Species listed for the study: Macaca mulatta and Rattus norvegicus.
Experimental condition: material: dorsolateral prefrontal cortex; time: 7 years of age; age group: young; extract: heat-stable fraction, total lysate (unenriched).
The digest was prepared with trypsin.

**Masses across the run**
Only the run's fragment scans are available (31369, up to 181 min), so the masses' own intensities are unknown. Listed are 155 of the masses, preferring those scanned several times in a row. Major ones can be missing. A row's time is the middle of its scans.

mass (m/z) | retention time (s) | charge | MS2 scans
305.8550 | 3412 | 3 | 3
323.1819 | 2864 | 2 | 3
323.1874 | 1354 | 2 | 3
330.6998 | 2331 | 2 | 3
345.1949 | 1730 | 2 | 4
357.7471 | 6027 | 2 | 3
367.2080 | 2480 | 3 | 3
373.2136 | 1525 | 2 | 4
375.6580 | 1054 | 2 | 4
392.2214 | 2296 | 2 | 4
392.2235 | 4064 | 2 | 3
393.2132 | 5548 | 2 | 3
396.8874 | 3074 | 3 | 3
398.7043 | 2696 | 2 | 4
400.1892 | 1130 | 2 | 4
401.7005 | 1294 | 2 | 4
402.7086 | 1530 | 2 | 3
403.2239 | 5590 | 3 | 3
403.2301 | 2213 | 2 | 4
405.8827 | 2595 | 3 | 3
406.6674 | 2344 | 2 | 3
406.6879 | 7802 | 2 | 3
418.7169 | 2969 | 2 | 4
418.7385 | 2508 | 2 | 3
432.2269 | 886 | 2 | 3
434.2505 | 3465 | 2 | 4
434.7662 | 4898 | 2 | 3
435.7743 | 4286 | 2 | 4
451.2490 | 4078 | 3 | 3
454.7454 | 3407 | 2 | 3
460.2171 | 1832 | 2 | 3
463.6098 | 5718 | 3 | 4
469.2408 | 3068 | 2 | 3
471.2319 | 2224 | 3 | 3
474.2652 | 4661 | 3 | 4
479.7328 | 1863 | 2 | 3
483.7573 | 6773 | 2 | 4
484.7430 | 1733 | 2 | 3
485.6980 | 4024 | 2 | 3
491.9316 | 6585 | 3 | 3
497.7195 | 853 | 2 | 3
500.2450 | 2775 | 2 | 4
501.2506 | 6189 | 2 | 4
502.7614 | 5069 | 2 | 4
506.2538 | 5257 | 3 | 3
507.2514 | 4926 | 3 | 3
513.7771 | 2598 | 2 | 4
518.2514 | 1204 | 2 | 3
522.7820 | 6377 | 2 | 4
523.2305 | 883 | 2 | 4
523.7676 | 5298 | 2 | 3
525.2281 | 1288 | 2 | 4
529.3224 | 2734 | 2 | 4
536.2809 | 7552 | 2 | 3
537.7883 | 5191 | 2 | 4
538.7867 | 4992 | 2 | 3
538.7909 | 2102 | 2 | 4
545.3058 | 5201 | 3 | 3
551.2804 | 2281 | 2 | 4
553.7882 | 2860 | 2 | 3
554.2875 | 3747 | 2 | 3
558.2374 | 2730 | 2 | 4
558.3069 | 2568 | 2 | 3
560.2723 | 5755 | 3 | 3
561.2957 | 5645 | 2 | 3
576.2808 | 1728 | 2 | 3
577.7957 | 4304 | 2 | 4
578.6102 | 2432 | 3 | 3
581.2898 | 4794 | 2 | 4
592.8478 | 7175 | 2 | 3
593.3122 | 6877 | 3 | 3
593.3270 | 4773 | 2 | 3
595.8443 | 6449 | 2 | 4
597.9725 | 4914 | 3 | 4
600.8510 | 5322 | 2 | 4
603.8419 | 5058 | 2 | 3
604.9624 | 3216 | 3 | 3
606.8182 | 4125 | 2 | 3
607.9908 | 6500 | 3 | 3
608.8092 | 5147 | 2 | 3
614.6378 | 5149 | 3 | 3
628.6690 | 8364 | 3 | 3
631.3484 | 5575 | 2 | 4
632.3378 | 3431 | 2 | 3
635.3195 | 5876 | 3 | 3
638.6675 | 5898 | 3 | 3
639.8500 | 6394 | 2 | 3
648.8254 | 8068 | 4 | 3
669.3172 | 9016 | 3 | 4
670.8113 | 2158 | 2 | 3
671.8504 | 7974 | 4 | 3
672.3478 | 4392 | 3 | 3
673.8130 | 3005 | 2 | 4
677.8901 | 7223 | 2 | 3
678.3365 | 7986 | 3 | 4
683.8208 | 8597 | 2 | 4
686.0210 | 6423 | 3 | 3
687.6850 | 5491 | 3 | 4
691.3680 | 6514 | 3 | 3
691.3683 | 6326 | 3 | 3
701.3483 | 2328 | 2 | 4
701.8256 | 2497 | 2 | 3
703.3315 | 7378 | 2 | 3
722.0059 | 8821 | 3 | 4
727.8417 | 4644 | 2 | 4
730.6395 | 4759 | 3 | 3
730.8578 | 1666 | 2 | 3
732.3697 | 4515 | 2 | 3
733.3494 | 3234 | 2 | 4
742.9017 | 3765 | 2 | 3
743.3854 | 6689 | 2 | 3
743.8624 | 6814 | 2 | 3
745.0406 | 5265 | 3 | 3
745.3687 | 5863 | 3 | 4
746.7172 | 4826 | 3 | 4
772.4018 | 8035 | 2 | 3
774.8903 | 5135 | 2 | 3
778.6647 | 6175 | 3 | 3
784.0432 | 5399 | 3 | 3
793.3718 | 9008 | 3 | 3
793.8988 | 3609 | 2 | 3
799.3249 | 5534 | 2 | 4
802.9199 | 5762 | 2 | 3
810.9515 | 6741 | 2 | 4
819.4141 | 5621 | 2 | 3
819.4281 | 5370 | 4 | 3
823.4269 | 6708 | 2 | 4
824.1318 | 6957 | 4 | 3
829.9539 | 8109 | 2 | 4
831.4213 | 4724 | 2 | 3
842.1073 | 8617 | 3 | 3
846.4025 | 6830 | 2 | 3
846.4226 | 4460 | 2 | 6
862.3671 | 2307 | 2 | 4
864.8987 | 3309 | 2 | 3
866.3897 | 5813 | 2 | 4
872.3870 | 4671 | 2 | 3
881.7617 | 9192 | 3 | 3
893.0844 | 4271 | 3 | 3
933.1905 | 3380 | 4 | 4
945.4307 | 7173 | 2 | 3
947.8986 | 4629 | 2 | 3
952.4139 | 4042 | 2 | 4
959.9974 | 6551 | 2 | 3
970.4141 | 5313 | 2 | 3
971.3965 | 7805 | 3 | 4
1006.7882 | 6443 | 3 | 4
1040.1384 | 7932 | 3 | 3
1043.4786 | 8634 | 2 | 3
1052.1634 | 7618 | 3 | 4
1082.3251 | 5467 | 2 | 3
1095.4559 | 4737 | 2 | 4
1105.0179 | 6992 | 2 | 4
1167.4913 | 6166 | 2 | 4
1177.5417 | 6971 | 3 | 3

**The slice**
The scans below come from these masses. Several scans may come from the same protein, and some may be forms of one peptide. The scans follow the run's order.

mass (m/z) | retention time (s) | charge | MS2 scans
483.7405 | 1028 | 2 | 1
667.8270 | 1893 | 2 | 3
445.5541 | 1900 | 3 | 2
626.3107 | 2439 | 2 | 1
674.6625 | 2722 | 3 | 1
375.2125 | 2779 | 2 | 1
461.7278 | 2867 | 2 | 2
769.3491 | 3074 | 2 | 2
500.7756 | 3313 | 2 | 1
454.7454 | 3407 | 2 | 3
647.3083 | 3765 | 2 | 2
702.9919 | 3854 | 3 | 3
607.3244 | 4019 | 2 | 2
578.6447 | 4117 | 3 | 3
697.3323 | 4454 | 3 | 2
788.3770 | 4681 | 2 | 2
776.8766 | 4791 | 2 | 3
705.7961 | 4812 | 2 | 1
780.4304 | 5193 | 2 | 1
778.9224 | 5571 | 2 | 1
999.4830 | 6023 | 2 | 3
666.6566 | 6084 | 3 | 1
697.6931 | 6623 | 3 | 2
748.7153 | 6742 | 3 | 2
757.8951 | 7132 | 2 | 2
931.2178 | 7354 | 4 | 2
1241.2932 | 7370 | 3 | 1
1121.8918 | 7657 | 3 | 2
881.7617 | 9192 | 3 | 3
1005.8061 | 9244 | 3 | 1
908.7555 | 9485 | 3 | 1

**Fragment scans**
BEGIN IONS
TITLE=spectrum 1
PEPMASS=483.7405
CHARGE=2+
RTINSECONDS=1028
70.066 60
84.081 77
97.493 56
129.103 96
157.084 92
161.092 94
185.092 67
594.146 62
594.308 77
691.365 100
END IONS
Peak annotations: 594.308 [y6], 691.365 [y7], 129.103 [y1-H2O], 161.092 [a2], 185.092 [internal SP], 70.066 [Imm-P], 84.081 [Imm-K-NH3]
Candidate sequences: {"TSSPSTASTK": "60%", "something else": "40%"}

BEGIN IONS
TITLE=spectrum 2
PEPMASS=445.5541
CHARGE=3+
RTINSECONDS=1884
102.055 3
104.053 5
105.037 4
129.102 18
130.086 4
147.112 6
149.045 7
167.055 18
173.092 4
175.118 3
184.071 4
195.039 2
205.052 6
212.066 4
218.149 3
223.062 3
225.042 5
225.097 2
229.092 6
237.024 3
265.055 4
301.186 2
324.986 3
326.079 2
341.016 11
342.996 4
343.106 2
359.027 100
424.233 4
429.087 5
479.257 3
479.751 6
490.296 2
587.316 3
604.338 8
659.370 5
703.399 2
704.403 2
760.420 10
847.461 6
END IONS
Peak annotations: 147.112 [y1], 490.296 [y4], 604.338 [y5], 703.399 [y6], 760.420 [y7], 847.461 [y8], 424.233 [y8²⁺], 229.092 [b2], 129.102 [y1-H2O], 130.086 [y1-NH3], 587.316 [y5-NH3], 479.257 [y9-H2O²⁺], 479.751 [y9-NH3²⁺], 212.066 [b2-NH3], 343.106 [b3-NH3], 104.053 [Imm-M]
Candidate sequences: {"NNMQSGVNNTKK": "99%"}

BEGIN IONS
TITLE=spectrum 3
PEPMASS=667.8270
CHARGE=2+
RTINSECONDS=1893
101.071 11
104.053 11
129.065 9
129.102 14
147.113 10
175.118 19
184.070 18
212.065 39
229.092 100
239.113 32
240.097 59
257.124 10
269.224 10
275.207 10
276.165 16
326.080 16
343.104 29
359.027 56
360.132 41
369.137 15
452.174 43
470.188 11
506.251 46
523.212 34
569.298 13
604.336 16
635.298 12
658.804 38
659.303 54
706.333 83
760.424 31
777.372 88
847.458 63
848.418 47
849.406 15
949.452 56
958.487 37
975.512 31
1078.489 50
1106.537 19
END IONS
The same neutral mass as scan 2, at another charge and at about the same time. The peaks in common include that scan's b2, y1, y5, y7 and y8.
Peak annotations: 147.113 [y1], 275.207 [y2], 604.336 [y5], 760.424 [y7], 847.458 [y8], 975.512 [y9], 1106.537 [y10], 229.092 [b2], 360.132 [b3], 129.102 [y1-H2O], 958.487 [y9-NH3], 212.065 [b2-NH3], 343.104 [b3-NH3], 470.188 [b4-H2O], 659.303 [parent-NH3²⁺], 101.071 [Imm-Q], 104.053 [Imm-M]
Candidate sequences: {"NNMQSGVNNTKK": "99%"}
Probably mixed in: QQETAAAETETR, charge 2, m/z 667.81; its peaks: 175.118 [y1], 257.124 [b2], 276.165 [y2], 506.251 [y4], 635.298 [y5], 706.333 [y6], 777.372 [y7], 949.452 [y9], 1078.489 [y10]

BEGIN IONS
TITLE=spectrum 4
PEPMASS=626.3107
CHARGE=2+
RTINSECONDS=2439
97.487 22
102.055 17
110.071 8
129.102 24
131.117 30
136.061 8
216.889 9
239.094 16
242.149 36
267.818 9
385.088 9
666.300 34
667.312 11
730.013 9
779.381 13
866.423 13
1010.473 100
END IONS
Peak annotations: 666.300 [y6], 779.381 [y7], 866.423 [y8], 1010.473 [y10], 242.149 [b2], 102.055 [Imm-E]
Candidate sequences: {"LQGSSLSSESTR": "90%"}

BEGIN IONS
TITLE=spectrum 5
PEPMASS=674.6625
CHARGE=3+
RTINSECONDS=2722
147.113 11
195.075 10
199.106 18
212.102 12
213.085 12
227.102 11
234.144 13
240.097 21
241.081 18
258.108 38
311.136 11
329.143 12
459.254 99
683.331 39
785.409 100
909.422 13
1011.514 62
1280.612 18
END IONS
Peak annotations: 147.113 [y1], 234.144 [y2], 459.254 [y5], 785.409 [y8], 1011.514 [y10], 1280.612 [y13], 258.108 [b2], 329.143 [b3], 240.097 [b2-H2O], 241.081 [b2-NH3], 311.136 [b3-H2O], 199.106 [internal PT], 213.085 [internal PD], 227.102 [internal PE]
Candidate sequences: {"QEAPSTKGPDPEPTQPGASK": "90%"}

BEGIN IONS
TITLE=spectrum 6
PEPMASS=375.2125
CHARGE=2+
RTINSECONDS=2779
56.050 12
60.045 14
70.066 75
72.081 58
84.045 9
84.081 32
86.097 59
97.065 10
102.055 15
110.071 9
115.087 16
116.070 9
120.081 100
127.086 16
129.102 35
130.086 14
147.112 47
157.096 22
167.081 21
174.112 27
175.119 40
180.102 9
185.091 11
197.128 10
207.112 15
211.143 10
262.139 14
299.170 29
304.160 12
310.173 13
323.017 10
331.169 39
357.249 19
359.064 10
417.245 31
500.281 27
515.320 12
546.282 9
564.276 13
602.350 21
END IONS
Peak annotations: 147.112 [y1], 357.249 [y3], 515.320 [y5], 602.350 [y6], 129.102 [y1-H2O], 130.086 [y1-NH3], 207.112 [a2], 60.045 [Imm-S], 70.066 [Imm-P], 84.081 [Imm-K-NH3], 86.097 [Imm-L/I], 120.081 [Imm-F]
Candidate sequences: {"FSSAPIK": "98%"}

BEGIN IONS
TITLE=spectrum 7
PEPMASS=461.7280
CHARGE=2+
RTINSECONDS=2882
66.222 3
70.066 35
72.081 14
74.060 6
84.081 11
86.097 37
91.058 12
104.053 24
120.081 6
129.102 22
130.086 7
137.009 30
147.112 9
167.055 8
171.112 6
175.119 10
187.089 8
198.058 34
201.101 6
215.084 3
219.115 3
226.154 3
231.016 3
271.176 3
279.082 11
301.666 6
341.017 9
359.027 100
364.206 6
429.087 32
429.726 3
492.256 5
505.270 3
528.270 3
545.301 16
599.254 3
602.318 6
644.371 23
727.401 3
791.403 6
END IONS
Peak annotations: 147.112 [y1], 545.301 [y5], 644.371 [y6], 791.403 [y7], 279.082 [b2], 129.102 [y1-H2O], 130.086 [y1-NH3], 528.270 [y5-NH3], 727.401 [y7-CH4SO], 215.084 [b2-CH4SO], 599.254 [b6-CH4SO], 429.726 [parent-CH4SO²⁺], 72.081 [Imm-V], 84.081 [Imm-K-NH3], 86.097 [Imm-L/I], 104.053 [Imm-M]
Candidate sequences: {"MM(+15.99)VGNNLK": "85%", "M(+15.99)MVGNNLK": "10%"}

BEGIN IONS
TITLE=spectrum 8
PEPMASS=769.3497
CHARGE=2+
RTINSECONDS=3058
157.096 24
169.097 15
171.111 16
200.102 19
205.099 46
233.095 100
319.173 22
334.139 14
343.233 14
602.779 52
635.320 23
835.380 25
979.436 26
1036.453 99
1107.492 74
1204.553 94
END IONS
Peak annotations: 319.173 [y3], 835.380 [y9], 979.436 [y11], 1036.453 [y12], 1107.492 [y13], 1204.553 [y14], 602.779 [y14²⁺], 233.095 [b2], 334.139 [b3], 205.099 [a2], 169.097 [internal PA], 171.111 [internal GL]
Candidate sequences: {"TMTPAGGSGSGLSDSGR": "90%"}

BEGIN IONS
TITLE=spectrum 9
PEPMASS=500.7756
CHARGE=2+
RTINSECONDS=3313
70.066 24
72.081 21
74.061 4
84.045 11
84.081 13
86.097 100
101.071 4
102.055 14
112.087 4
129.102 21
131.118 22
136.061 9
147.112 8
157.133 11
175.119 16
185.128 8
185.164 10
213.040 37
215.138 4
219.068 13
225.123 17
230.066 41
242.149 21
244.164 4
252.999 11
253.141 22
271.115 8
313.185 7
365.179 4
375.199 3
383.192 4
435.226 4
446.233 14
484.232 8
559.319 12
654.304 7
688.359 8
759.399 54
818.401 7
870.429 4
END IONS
Peak annotations: 175.119 [y1], 375.199 [y3], 446.233 [y4], 559.319 [y5], 688.359 [y6], 759.399 [y7], 242.149 [b2], 313.185 [b3], 870.429 [y8-NH3], 435.226 [y8-H2O²⁺], 225.123 [b2-NH3], 157.133 [internal LA-CO], 185.128 [internal LA], 84.045 [Imm-E-H2O], 86.097 [Imm-L/I], 101.071 [Imm-Q], 102.055 [Imm-E], 112.087 [Imm-R-NH3]
Candidate sequences: {"LQAELAAER": "99%"}

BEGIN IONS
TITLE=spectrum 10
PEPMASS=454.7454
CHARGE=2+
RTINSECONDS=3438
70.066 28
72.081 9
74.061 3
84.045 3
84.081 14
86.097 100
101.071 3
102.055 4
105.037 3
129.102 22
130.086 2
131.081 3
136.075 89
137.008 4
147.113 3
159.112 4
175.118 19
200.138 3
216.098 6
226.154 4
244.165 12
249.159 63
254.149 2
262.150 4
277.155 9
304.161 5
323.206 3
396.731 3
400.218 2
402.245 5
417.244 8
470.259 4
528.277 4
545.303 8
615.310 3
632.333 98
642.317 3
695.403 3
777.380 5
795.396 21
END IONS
Peak annotations: 175.118 [y1], 304.161 [y2], 417.244 [y3], 545.303 [y4], 632.333 [y5], 795.396 [y6], 277.155 [b2], 400.218 [y3-NH3], 528.277 [y4-NH3], 615.310 [y5-NH3], 777.380 [y6-H2O], 249.159 [a2], 216.098 [internal SQ], 84.045 [Imm-E-H2O], 86.097 [Imm-L/I], 101.071 [Imm-Q], 102.055 [Imm-E], 136.075 [Imm-Y]
Candidate sequences: {"LYSQLER": "99%"}

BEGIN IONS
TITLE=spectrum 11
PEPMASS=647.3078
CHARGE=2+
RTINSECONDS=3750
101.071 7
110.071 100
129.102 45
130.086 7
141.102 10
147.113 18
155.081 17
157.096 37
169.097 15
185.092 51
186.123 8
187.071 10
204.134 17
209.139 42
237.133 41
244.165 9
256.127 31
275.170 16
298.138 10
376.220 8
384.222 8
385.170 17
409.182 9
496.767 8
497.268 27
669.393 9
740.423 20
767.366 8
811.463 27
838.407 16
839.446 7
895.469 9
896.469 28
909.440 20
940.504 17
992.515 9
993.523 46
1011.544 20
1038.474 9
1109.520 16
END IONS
Peak annotations: 147.113 [y1], 244.165 [y2], 767.366 [y7], 838.407 [y8], 909.440 [y9], 1038.474 [y10], 1109.520 [y11], 185.092 [b2], 256.127 [b3], 385.170 [b4], 129.102 [y1-H2O], 130.086 [y1-NH3], 384.222 [y4-H3PO4], 669.393 [y7-H3PO4], 740.423 [y8-H3PO4], 811.463 [y9-H3PO4], 940.504 [y10-H3PO4], 1011.544 [y11-H3PO4], 157.096 [a2], 141.102 [internal PA-CO], 169.097 [internal PA], 298.138 [internal PAE]
Candidate sequences: {"SPAEAATALAS(+79.97)PK": "95%"}

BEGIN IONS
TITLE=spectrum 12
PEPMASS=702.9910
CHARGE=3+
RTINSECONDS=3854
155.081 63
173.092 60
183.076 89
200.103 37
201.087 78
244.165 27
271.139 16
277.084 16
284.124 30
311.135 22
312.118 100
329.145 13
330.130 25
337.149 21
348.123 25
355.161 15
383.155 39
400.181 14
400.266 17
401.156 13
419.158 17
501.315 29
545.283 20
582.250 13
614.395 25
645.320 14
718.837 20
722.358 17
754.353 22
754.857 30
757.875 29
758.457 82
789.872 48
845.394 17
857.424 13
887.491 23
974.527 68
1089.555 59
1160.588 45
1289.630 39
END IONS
Peak annotations: 244.165 [y2], 400.266 [y3], 501.315 [y4], 614.395 [y5], 758.457 [y7], 887.491 [y8], 974.527 [y9], 1089.555 [y10], 545.283 [y10²⁺], 1160.588 [y11], 1289.630 [y12], 645.320 [y12²⁺], 718.837 [y13²⁺], 754.353 [y14²⁺], 789.872 [y15²⁺], 201.087 [b2], 330.130 [b3], 722.358 [y14-CH4SO²⁺], 757.875 [y15-CH4SO²⁺], 845.394 [y16-NH3²⁺], 183.076 [b2-H2O], 312.118 [b3-H2O], 383.155 [b4-H2O], 582.250 [b6-H2O], 173.092 [a2], 200.103 [internal AQ], 271.139 [internal AQA], 277.084 [internal M(+15.99)E], 311.135 [internal EAQ-H2O], 329.145 [internal EAQ], 348.123 [internal AM(+15.99)E], 400.181 [internal AEAQ], 419.158 [internal AAM(+15.99)E], 754.857 [y14²⁺ iso1]
Candidate sequences: {"EAEAQAAM(+15.99)EAN(+0.98)SEGSLTRPK": "99%"}

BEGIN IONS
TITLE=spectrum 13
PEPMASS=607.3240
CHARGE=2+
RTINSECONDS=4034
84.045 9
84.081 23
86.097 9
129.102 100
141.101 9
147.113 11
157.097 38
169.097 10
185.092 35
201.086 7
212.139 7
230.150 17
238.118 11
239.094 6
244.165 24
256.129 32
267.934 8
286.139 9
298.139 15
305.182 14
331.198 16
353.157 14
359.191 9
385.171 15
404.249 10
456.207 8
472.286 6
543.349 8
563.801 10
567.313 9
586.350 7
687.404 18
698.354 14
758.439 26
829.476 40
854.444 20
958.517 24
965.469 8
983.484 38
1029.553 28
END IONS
Relative to scan 11, the neutral mass is about 79.97 Da lighter. The peaks in common include scan 11's b2, b3, b4, y1 and y2. Shifted by that mass: that scan's y7 to 687.404, y8 to 758.439, y9 to 829.476, y10 to 958.517, y11 to 1029.553.
Peak annotations: 147.113 [y1], 244.165 [y2], 331.198 [y3], 586.350 [y6], 687.404 [y7], 758.439 [y8], 829.476 [y9], 958.517 [y10], 1029.553 [y11], 185.092 [b2], 256.129 [b3], 385.171 [b4], 456.207 [b5], 129.102 [y1-H2O], 238.118 [b3-H2O], 157.097 [a2], 141.101 [internal PA-CO], 169.097 [internal PA], 201.086 [internal AE], 298.139 [internal PAE], 84.045 [Imm-E-H2O], 84.081 [Imm-K-NH3], 86.097 [Imm-L/I]
Candidate sequences: {"SPAEAATALASPK": "99%"}
Probably mixed in: TKEGVMYVGTK, charge 2, m/z 606.82; its peaks: 230.150 [b2], 305.182 [y3], 359.191 [b3], 404.249 [y4], 567.313 [y5], 698.354 [y6], 854.444 [y8], 965.469 [b9], 983.484 [y9]

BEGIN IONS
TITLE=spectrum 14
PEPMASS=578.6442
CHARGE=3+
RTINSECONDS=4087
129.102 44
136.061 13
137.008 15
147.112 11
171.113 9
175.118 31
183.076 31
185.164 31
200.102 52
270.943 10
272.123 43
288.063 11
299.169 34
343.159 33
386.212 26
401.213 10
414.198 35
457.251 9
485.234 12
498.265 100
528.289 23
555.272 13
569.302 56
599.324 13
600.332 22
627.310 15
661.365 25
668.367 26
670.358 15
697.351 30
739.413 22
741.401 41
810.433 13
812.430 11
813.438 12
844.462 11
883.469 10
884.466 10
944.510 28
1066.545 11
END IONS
Peak annotations: 175.118 [y1], 401.213 [y3], 498.265 [y4], 569.302 [y5], 668.367 [y6], 739.413 [y7], 810.433 [y8], 200.102 [b2], 299.169 [b3], 1066.545 [b11], 183.076 [b2-NH3], 272.123 [internal EAA], 343.159 [internal EAAA], 555.272 [internal PEKEA]
Candidate sequences: {"AQVAPEKEAAAVAPPER": "99%"}

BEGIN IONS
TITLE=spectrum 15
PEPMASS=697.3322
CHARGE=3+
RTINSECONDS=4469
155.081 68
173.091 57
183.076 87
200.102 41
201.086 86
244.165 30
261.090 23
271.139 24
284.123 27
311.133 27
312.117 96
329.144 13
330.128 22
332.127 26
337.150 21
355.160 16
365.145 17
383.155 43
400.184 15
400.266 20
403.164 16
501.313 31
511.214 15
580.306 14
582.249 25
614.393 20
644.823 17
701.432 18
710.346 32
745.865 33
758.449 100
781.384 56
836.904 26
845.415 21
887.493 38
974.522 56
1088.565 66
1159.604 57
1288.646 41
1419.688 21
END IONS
Relative to scan 12, the neutral mass is about 16.98 Da lighter. The peaks in common include that scan's b3, y2, y3, y4, y5, y7, y8 and y9. Moved by the same mass, divided by the ion's charge: scan 12's y13²⁺ to 710.346, y14²⁺ to 745.865, y15²⁺ to 781.384.
Peak annotations: 244.165 [y2], 400.266 [y3], 501.313 [y4], 614.393 [y5], 701.432 [y6], 758.449 [y7], 887.493 [y8], 974.522 [y9], 1088.565 [y10], 1159.604 [y11], 580.306 [y11²⁺], 1288.646 [y12], 644.823 [y12²⁺], 1419.688 [y13], 710.346 [y13²⁺], 745.865 [y14²⁺], 781.384 [y15²⁺], 845.415 [y16²⁺], 201.086 [b2], 330.128 [b3], 836.904 [y16-NH3²⁺], 183.076 [b2-H2O], 312.117 [b3-H2O], 383.155 [b4-H2O], 511.214 [b5-H2O], 582.249 [b6-H2O], 173.091 [a2], 200.102 [internal AQ], 261.090 [internal ME], 271.139 [internal AQA], 311.133 [internal EAQ-H2O], 329.144 [internal EAQ], 332.127 [internal AME], 400.184 [internal AEAQ], 403.164 [internal AAME]
Candidate sequences: {"EAEAQAAMEANSEGSLTRPK": "99%"}

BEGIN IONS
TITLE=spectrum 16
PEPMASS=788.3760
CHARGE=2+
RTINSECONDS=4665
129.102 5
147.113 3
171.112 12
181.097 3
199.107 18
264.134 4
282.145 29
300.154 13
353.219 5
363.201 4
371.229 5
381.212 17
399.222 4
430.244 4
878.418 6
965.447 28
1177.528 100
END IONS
Peak annotations: 430.244 [y4], 878.418 [y8], 965.447 [y9], 1177.528 [y11], 199.107 [b2], 300.154 [b3], 399.222 [b4], 181.097 [b2-H2O], 282.145 [b3-H2O], 381.212 [b4-H2O], 171.112 [a2], 371.229 [a4]
Candidate sequences: {"TPTVPDSPGYMGPTR": "90%"}

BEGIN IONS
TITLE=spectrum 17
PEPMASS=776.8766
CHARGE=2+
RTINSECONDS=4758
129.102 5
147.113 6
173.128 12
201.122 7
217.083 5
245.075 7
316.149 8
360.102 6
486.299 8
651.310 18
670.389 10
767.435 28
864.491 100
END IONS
Peak annotations: 486.299 [y4], 670.389 [y6], 767.435 [y7], 864.491 [y8], 201.122 [b2], 316.149 [b3], 173.128 [a2], 217.083 [internal DE-CO], 245.075 [internal DE], 360.102 [internal DED]
Candidate sequences: {"SLDEDEPPPSPLTR": "90%"}

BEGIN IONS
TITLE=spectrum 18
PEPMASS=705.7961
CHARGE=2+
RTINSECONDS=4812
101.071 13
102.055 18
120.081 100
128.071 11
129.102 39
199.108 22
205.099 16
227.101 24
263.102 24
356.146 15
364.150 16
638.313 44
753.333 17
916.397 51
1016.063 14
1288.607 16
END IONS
Peak annotations: 638.313 [y6], 753.333 [y7], 916.397 [y8], 263.102 [b2], 364.150 [b3], 129.102 [y1-H2O], 120.081 [Imm-F]
Candidate sequences: {"FDTMYDGPSYSK": "90%"}

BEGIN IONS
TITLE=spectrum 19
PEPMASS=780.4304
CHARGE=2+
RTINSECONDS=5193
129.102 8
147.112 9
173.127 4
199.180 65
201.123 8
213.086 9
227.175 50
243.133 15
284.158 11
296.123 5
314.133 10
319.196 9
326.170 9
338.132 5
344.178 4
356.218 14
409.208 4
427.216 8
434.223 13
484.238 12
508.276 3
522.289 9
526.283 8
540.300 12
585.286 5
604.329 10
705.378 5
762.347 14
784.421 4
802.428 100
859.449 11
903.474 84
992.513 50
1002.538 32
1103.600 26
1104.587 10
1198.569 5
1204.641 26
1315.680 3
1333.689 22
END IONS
Peak annotations: 147.112 [y1], 319.196 [y3], 434.223 [y4], 604.329 [y6], 705.378 [y7], 802.428 [y8], 903.474 [y9], 1002.538 [y10], 1103.600 [y11], 1204.641 [y12], 1333.689 [y13], 227.175 [b2], 356.218 [b3], 129.102 [y1-H2O], 201.123 [y2-NH3], 784.421 [y8-H2O], 1315.680 [y13-H2O], 540.300 [b5-H2O], 199.180 [a2], 243.133 [internal LE], 326.170 [internal LET-H2O], 344.178 [internal LET], 484.238 [internal PTGID], 585.286 [internal PTGIDT]
Candidate sequences: {"ILETTVTPTGIDTAK": "99%"}

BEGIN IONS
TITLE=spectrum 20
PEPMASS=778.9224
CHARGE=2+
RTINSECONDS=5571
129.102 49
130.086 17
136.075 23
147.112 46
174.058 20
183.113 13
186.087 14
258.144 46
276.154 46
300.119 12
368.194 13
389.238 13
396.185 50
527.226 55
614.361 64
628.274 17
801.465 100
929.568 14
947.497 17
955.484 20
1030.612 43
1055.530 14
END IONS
Peak annotations: 147.112 [y1], 276.154 [y2], 389.238 [y3], 801.465 [y7], 929.568 [y8], 1030.612 [y9], 396.185 [b4], 527.226 [b5], 628.274 [b6], 129.102 [y1-H2O], 130.086 [y1-NH3], 258.144 [y2-H2O], 183.113 [a2], 368.194 [a4], 186.087 [internal AN]
Candidate sequences: {"(-17.03)-QVANMTKPTTIIEK": "99%"}

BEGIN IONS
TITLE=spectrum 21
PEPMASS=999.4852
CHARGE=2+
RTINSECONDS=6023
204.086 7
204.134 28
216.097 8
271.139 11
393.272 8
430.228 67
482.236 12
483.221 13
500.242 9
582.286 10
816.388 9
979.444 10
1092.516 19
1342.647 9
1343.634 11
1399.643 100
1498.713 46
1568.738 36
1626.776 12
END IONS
Peak annotations: 204.134 [y2], 430.228 [y4], 816.388 [y7], 979.444 [y8], 1092.516 [y9], 1399.643 [y12], 1498.713 [y13], 1626.776 [y15], 271.139 [b3], 500.242 [b6], 1568.738 [b15], 482.236 [b6-H2O], 483.221 [b6-NH3], 582.286 [b7-NH3], 216.097 [internal NT]
Candidate sequences: {"GVNTGAVGSYIYDRDPEGK": "99%"}

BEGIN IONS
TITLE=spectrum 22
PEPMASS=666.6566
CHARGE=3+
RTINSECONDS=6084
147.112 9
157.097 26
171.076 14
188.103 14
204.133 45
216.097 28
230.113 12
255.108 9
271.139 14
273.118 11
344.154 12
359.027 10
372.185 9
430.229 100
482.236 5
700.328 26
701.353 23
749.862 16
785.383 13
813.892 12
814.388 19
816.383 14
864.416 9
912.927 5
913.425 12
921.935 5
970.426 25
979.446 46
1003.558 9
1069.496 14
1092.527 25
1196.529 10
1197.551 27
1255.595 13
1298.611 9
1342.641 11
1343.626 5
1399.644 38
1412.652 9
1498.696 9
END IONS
The same neutral mass as scan 21, at another charge. Shared peaks include that scan's b3, y2, y4, y7, y8, y9, y12 and y13.
Peak annotations: 147.112 [y1], 204.133 [y2], 430.229 [y4], 701.353 [y6], 816.383 [y7], 979.446 [y8], 1092.527 [y9], 1255.595 [y10], 1399.644 [y12], 700.328 [y12²⁺], 1498.696 [y13], 749.862 [y13²⁺], 785.383 [y14²⁺], 813.892 [y15²⁺], 864.416 [y16²⁺], 157.097 [b2], 271.139 [b3], 372.185 [b4], 912.927 [y17-NH3²⁺], 482.236 [b6-H2O], 188.103 [internal NT-CO], 216.097 [internal NT], 230.113 [internal TGA], 255.108 [internal NTG-H2O], 273.118 [internal NTG], 344.154 [internal NTGA], 814.388 [y15²⁺ iso1]
Candidate sequences: {"GVNTGAVGSYIYDRDPEGK": "99%"}

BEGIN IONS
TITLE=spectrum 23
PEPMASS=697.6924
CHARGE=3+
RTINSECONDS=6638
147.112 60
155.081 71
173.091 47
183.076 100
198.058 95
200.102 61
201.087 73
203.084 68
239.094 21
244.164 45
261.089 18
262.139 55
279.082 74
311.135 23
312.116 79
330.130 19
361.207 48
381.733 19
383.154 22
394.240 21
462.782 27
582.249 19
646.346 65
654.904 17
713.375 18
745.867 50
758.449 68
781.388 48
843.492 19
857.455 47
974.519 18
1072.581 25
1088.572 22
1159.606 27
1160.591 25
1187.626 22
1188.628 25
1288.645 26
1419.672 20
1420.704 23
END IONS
Peak annotations: 147.112 [y1], 262.139 [y2], 361.207 [y3], 843.492 [y7], 1187.626 [y10], 857.455 [y15²⁺], 279.082 [b2], 713.375 [y6-NH3], 1188.628 [y10 iso1]
Candidate sequences: {"MM(+15.99)VGNNLKDTQLQQIVDK": "50%", "M(+15.99)MVGNNLKDTQLQQIVDK": "40%"}
Probably mixed in: EAEAQAAMEANSEGSLTRPK, charge 3, m/z 697.33; its peaks: 201.087 [b2], 244.164 [y2], 330.130 [b3], 758.449 [y7], 974.519 [y9], 1088.572 [y10], 1159.606 [y11], 1288.645 [y12]

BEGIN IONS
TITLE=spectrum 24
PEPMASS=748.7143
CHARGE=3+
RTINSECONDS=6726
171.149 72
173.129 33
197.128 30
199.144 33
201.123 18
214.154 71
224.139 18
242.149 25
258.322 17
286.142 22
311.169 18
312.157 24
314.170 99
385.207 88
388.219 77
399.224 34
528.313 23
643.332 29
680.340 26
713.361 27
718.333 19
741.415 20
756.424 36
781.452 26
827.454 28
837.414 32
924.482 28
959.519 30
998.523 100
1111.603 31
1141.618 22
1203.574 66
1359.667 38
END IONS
Peak annotations: 388.219 [y4], 718.333 [y7], 959.519 [y9], 1203.574 [y11], 1359.667 [y13], 680.340 [y13²⁺], 837.414 [y17²⁺], 242.149 [b2], 224.139 [b2-H2O], 311.169 [b3-H2O], 312.157 [b3-NH3], 924.482 [b10-H2O], 214.154 [a2], 399.224 [internal LGVE]
Candidate sequences: {"QLSLEGSGLGVEDLKDNTPSGK": "90%"}

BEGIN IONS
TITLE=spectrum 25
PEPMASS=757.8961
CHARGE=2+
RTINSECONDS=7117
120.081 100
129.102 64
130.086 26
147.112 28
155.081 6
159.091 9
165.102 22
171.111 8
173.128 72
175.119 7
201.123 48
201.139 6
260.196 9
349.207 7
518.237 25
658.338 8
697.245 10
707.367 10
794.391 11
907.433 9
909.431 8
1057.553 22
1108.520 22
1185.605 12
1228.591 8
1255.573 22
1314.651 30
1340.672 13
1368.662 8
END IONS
Peak annotations: no assignments
Candidate sequences: unassigned

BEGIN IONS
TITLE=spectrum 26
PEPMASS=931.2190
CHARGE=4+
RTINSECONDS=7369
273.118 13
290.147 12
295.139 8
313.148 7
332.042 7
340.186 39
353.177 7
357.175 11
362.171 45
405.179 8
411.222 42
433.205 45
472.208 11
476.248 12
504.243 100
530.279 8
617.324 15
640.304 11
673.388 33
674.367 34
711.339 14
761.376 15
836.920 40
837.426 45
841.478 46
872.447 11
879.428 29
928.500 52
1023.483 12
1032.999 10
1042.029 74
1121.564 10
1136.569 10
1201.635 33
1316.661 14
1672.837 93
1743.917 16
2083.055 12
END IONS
Peak annotations: 673.388 [y6], 841.478 [y8], 928.500 [y9], 1201.635 [y12], 1316.661 [y13], 1672.837 [y17], 836.920 [y17²⁺], 872.447 [y18²⁺], 2083.055 [y21], 1042.029 [y21²⁺], 362.171 [b3], 433.205 [b4], 504.243 [b5], 617.324 [b6], 761.376 [b8], 476.248 [a5], 273.118 [internal SGQ], 290.147 [internal FAA], 313.148 [internal GSPA], 340.186 [internal PEL], 353.177 [internal SPAP], 357.175 [internal APST], 411.222 [internal APEL], 837.426 [y17²⁺ iso1]
Candidate sequences: {"DVFAALGSPAPAAGASGQAPELAPSTADSSVSPAPAKTEK": "90%"}

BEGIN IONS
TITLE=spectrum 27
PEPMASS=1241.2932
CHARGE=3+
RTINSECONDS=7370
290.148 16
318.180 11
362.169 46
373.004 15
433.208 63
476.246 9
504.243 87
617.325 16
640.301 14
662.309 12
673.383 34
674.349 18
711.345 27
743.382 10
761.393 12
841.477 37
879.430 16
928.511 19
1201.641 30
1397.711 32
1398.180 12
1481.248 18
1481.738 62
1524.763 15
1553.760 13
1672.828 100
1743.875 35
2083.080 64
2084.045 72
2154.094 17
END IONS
Same neutral mass as scan 26, in a different charge state and at about the same time. Recurring here: scan 26's b6, b8, y6, y8, y9, y12, y17 and y21.
Peak annotations: 673.383 [y6], 841.477 [y8], 928.511 [y9], 1201.641 [y12], 1672.828 [y17], 1743.875 [y18], 2083.080 [y21], 2154.094 [y22], 1481.248 [y32²⁺], 1524.763 [y33²⁺], 362.169 [b3], 433.208 [b4], 504.243 [b5], 617.325 [b6], 674.349 [b7], 761.393 [b8], 743.382 [b8-H2O], 476.246 [a5], 290.148 [internal FAA], 318.180 [internal VFA]
Candidate sequences: {"DVFAALGSPAPAAGASGQAPELAPSTADSSVSPAPAKTEK": "90%"}

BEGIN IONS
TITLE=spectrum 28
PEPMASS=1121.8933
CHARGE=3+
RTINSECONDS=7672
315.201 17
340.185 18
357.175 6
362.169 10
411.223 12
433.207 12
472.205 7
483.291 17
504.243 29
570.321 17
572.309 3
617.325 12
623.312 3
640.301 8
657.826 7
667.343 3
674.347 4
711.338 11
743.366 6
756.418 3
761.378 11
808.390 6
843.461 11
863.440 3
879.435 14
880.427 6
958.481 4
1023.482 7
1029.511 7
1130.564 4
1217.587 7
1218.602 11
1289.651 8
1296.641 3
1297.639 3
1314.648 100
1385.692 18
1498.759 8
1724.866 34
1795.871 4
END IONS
Relative to scan 26, this peptide measures about 358.19 Da lighter. The peaks in common include that scan's b3, b4, b5, b6 and b8. Shifted by that mass: that scan's y6 to 315.201 (y3 here), y8 to 483.291 (y5 here), y9 to 570.321 (y6 here), y12 to 843.461 (y9 here), y13 to 958.481 (y10 here).
Peak annotations: 315.201 [y3], 483.291 [y5], 570.321 [y6], 756.418 [y8], 843.461 [y9], 958.481 [y10], 1029.511 [y11], 1130.564 [y12], 1217.587 [y13], 1314.648 [y14], 657.826 [y14²⁺], 1385.692 [y15], 1498.759 [y16], 1724.866 [y18], 362.169 [b3], 433.207 [b4], 504.243 [b5], 617.325 [b6], 674.347 [b7], 761.378 [b8], 1296.641 [b15], 743.366 [b8-H2O], 340.185 [internal PEL], 357.175 [internal APST], 411.223 [internal APEL], 472.205 [internal PSTAD], 1297.639 [b15 iso1]
Candidate sequences: {"DVFAALGSPAPAAGASGQAPELAPSTADSSVSPAPAK": "99%"}

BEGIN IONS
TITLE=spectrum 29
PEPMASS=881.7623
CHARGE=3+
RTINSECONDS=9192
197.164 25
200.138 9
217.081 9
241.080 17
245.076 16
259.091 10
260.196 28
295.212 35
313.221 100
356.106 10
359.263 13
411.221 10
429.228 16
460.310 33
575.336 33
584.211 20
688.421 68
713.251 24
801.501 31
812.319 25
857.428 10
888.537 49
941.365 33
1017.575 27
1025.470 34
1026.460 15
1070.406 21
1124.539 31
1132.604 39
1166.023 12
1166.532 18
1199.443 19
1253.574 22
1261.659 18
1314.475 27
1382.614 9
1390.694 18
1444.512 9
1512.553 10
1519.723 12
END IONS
Peak annotations: 260.196 [y2], 359.263 [y3], 460.310 [y4], 575.336 [y5], 688.421 [y6], 801.501 [y7], 888.537 [y8], 1017.575 [y9], 1132.604 [y10], 1261.659 [y11], 1390.694 [y12], 1519.723 [y13], 1166.023 [y21²⁺], 200.138 [b2], 313.221 [b3], 1025.470 [b10], 1124.539 [b11], 1253.574 [b12], 1382.614 [b13], 295.212 [b3-H2O], 1026.460 [b19-NH3²⁺], 217.081 [internal ES], 241.080 [internal EE-H2O], 245.076 [internal DE], 259.091 [internal EE], 584.211 [internal PPGC(+57.02)GD], 1166.532 [y21²⁺ iso1]
Candidate sequences: {"KAIPPGC(+57.02)GDEVEEEDESILDTVIK": "99%"}

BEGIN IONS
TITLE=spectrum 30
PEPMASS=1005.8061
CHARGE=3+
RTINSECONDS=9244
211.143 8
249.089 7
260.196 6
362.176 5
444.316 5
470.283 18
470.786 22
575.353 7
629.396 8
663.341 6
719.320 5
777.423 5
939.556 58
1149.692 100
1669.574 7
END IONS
Peak annotations: no assignments
Candidate sequences: unidentified

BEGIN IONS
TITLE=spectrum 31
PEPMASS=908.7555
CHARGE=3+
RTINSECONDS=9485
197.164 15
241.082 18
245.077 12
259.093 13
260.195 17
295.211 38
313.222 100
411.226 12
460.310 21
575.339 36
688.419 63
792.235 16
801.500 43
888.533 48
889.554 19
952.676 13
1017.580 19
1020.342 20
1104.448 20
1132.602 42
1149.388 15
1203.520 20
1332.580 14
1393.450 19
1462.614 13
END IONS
Peak annotations: 260.195 [y2], 460.310 [y4], 575.339 [y5], 688.419 [y6], 801.500 [y7], 313.222 [b3], 295.211 [b3-H2O], 241.082 [internal EE-H2O], 245.077 [internal DE], 259.093 [internal EE]
Candidate sequences: {"KAIPPGC(+57.02)GDEVEEEDES(+79.97)ILDTVIK via the M+1 peak": "90%"}

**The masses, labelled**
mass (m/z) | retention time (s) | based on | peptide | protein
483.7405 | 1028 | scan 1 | TSSPSTASTK (uncertain) | Adenomatous polyposis coli protein (G7MVJ3), if the peptide is right
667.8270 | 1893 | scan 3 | NNMQSGVNNTKK | NADH dehydrogenase [ubiquinone] iron-sulfur protein 4, mitochondrial (A0A8J8XAH3)
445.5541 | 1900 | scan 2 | NNMQSGVNNTKK | NADH dehydrogenase [ubiquinone] iron-sulfur protein 4, mitochondrial (A0A8J8XAH3)
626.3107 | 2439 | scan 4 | LQGSSLSSESTR | Adenomatous polyposis coli protein (G7MVJ3)
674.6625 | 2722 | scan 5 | QEAPSTKGPDPEPTQPGASK | NCAM1
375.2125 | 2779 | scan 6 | FSSAPIK | PPP1R9A
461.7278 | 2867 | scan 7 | MM(+15.99)VGNNLK (site uncertain) | Ppp3r1 (or a close relative)
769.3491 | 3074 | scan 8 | TMTPAGGSGSGLSDSGR | LZTS3
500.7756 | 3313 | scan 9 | LQAELAAER | LZTS3
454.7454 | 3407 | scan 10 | LYSQLER | TPM3
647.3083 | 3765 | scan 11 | SPAEAATALAS(+79.97)PK | NCAM1
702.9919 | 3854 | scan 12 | EAEAQAAM(+15.99)EAN(+0.98)SEGSLTRPK | CPLX1
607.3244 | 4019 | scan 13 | SPAEAATALASPK | NCAM1
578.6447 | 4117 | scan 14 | AQVAPEKEAAAVAPPER | PPP1R9B
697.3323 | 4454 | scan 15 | EAEAQAAMEANSEGSLTRPK | CPLX1
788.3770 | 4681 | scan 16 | TPTVPDSPGYMGPTR | MTSS2
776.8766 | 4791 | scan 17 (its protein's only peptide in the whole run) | SLDEDEPPPSPLTR | SAMD14 (rests on one peptide)
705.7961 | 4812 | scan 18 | FDTMYDGPSYSK | PPP1R9A
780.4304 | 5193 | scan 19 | ILETTVTPTGIDTAK | SYNRG
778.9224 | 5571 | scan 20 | (-17.03)-QVANMTKPTTIIEK | FABP3
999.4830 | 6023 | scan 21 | GVNTGAVGSYIYDRDPEGK | CRIP2
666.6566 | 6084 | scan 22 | GVNTGAVGSYIYDRDPEGK | CRIP2
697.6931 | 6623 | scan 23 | MM(+15.99)VGNNLKDTQLQQIVDK (site uncertain) | Ppp3r1
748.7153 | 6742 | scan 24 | QLSLEGSGLGVEDLKDNTPSGK | SYNRG
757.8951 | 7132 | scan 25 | unknown | -
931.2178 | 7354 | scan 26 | DVFAALGSPAPAAGASGQAPELAPSTADSSVSPAPAKTEK | NCAM1
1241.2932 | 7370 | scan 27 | DVFAALGSPAPAAGASGQAPELAPSTADSSVSPAPAKTEK | NCAM1
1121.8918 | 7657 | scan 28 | DVFAALGSPAPAAGASGQAPELAPSTADSSVSPAPAK | NCAM1
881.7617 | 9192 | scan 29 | KAIPPGC(+57.02)GDEVEEEDESILDTVIK | CPLX1
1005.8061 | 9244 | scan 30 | unknown | -
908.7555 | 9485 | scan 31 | KAIPPGC(+57.02)GDEVEEEDES(+79.97)ILDTVIK via the M+1 peak | CPLX1

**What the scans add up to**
- Scans 5, 11, 13, 26, 27 and 28: 4 peptides of Neural cell adhesion molecule 1 (NCAM1, A0A1D5R867). These scans cover residues 976-1008 and 1042-1081 of its 1119 residues.
- Scans 6 and 18: 2 peptides of Neurabin-1 (PPP1R9A, H9FWV4). These scans cover residues 127-138 and 459-465 of its 1319 residues.
- Scans 7 and 23: 2 peptides of Calcineurin subunit B type 1 (Ppp3r1, P63100, Rattus norvegicus). These scans cover residues 118-135 of its 170 residues. 1 of the peptides could also come from a close relative.
- Scans 8 and 9: 2 peptides of Leucine zipper tumor suppressor family member 3 (LZTS3, F6QR40). These scans cover residues 235-251 and 610-618 of its 703 residues.
- Scans 12, 15, 29 and 31: 2 peptides of Complexin-1 (CPLX1, H9FP10). These scans cover residues 79-122 of its 134 residues.
- Scans 19 and 24: 2 peptides of Synergin gamma (SYNRG, H9Z4W9). These scans cover residues 228-242 and 672-693 of its 1236 residues.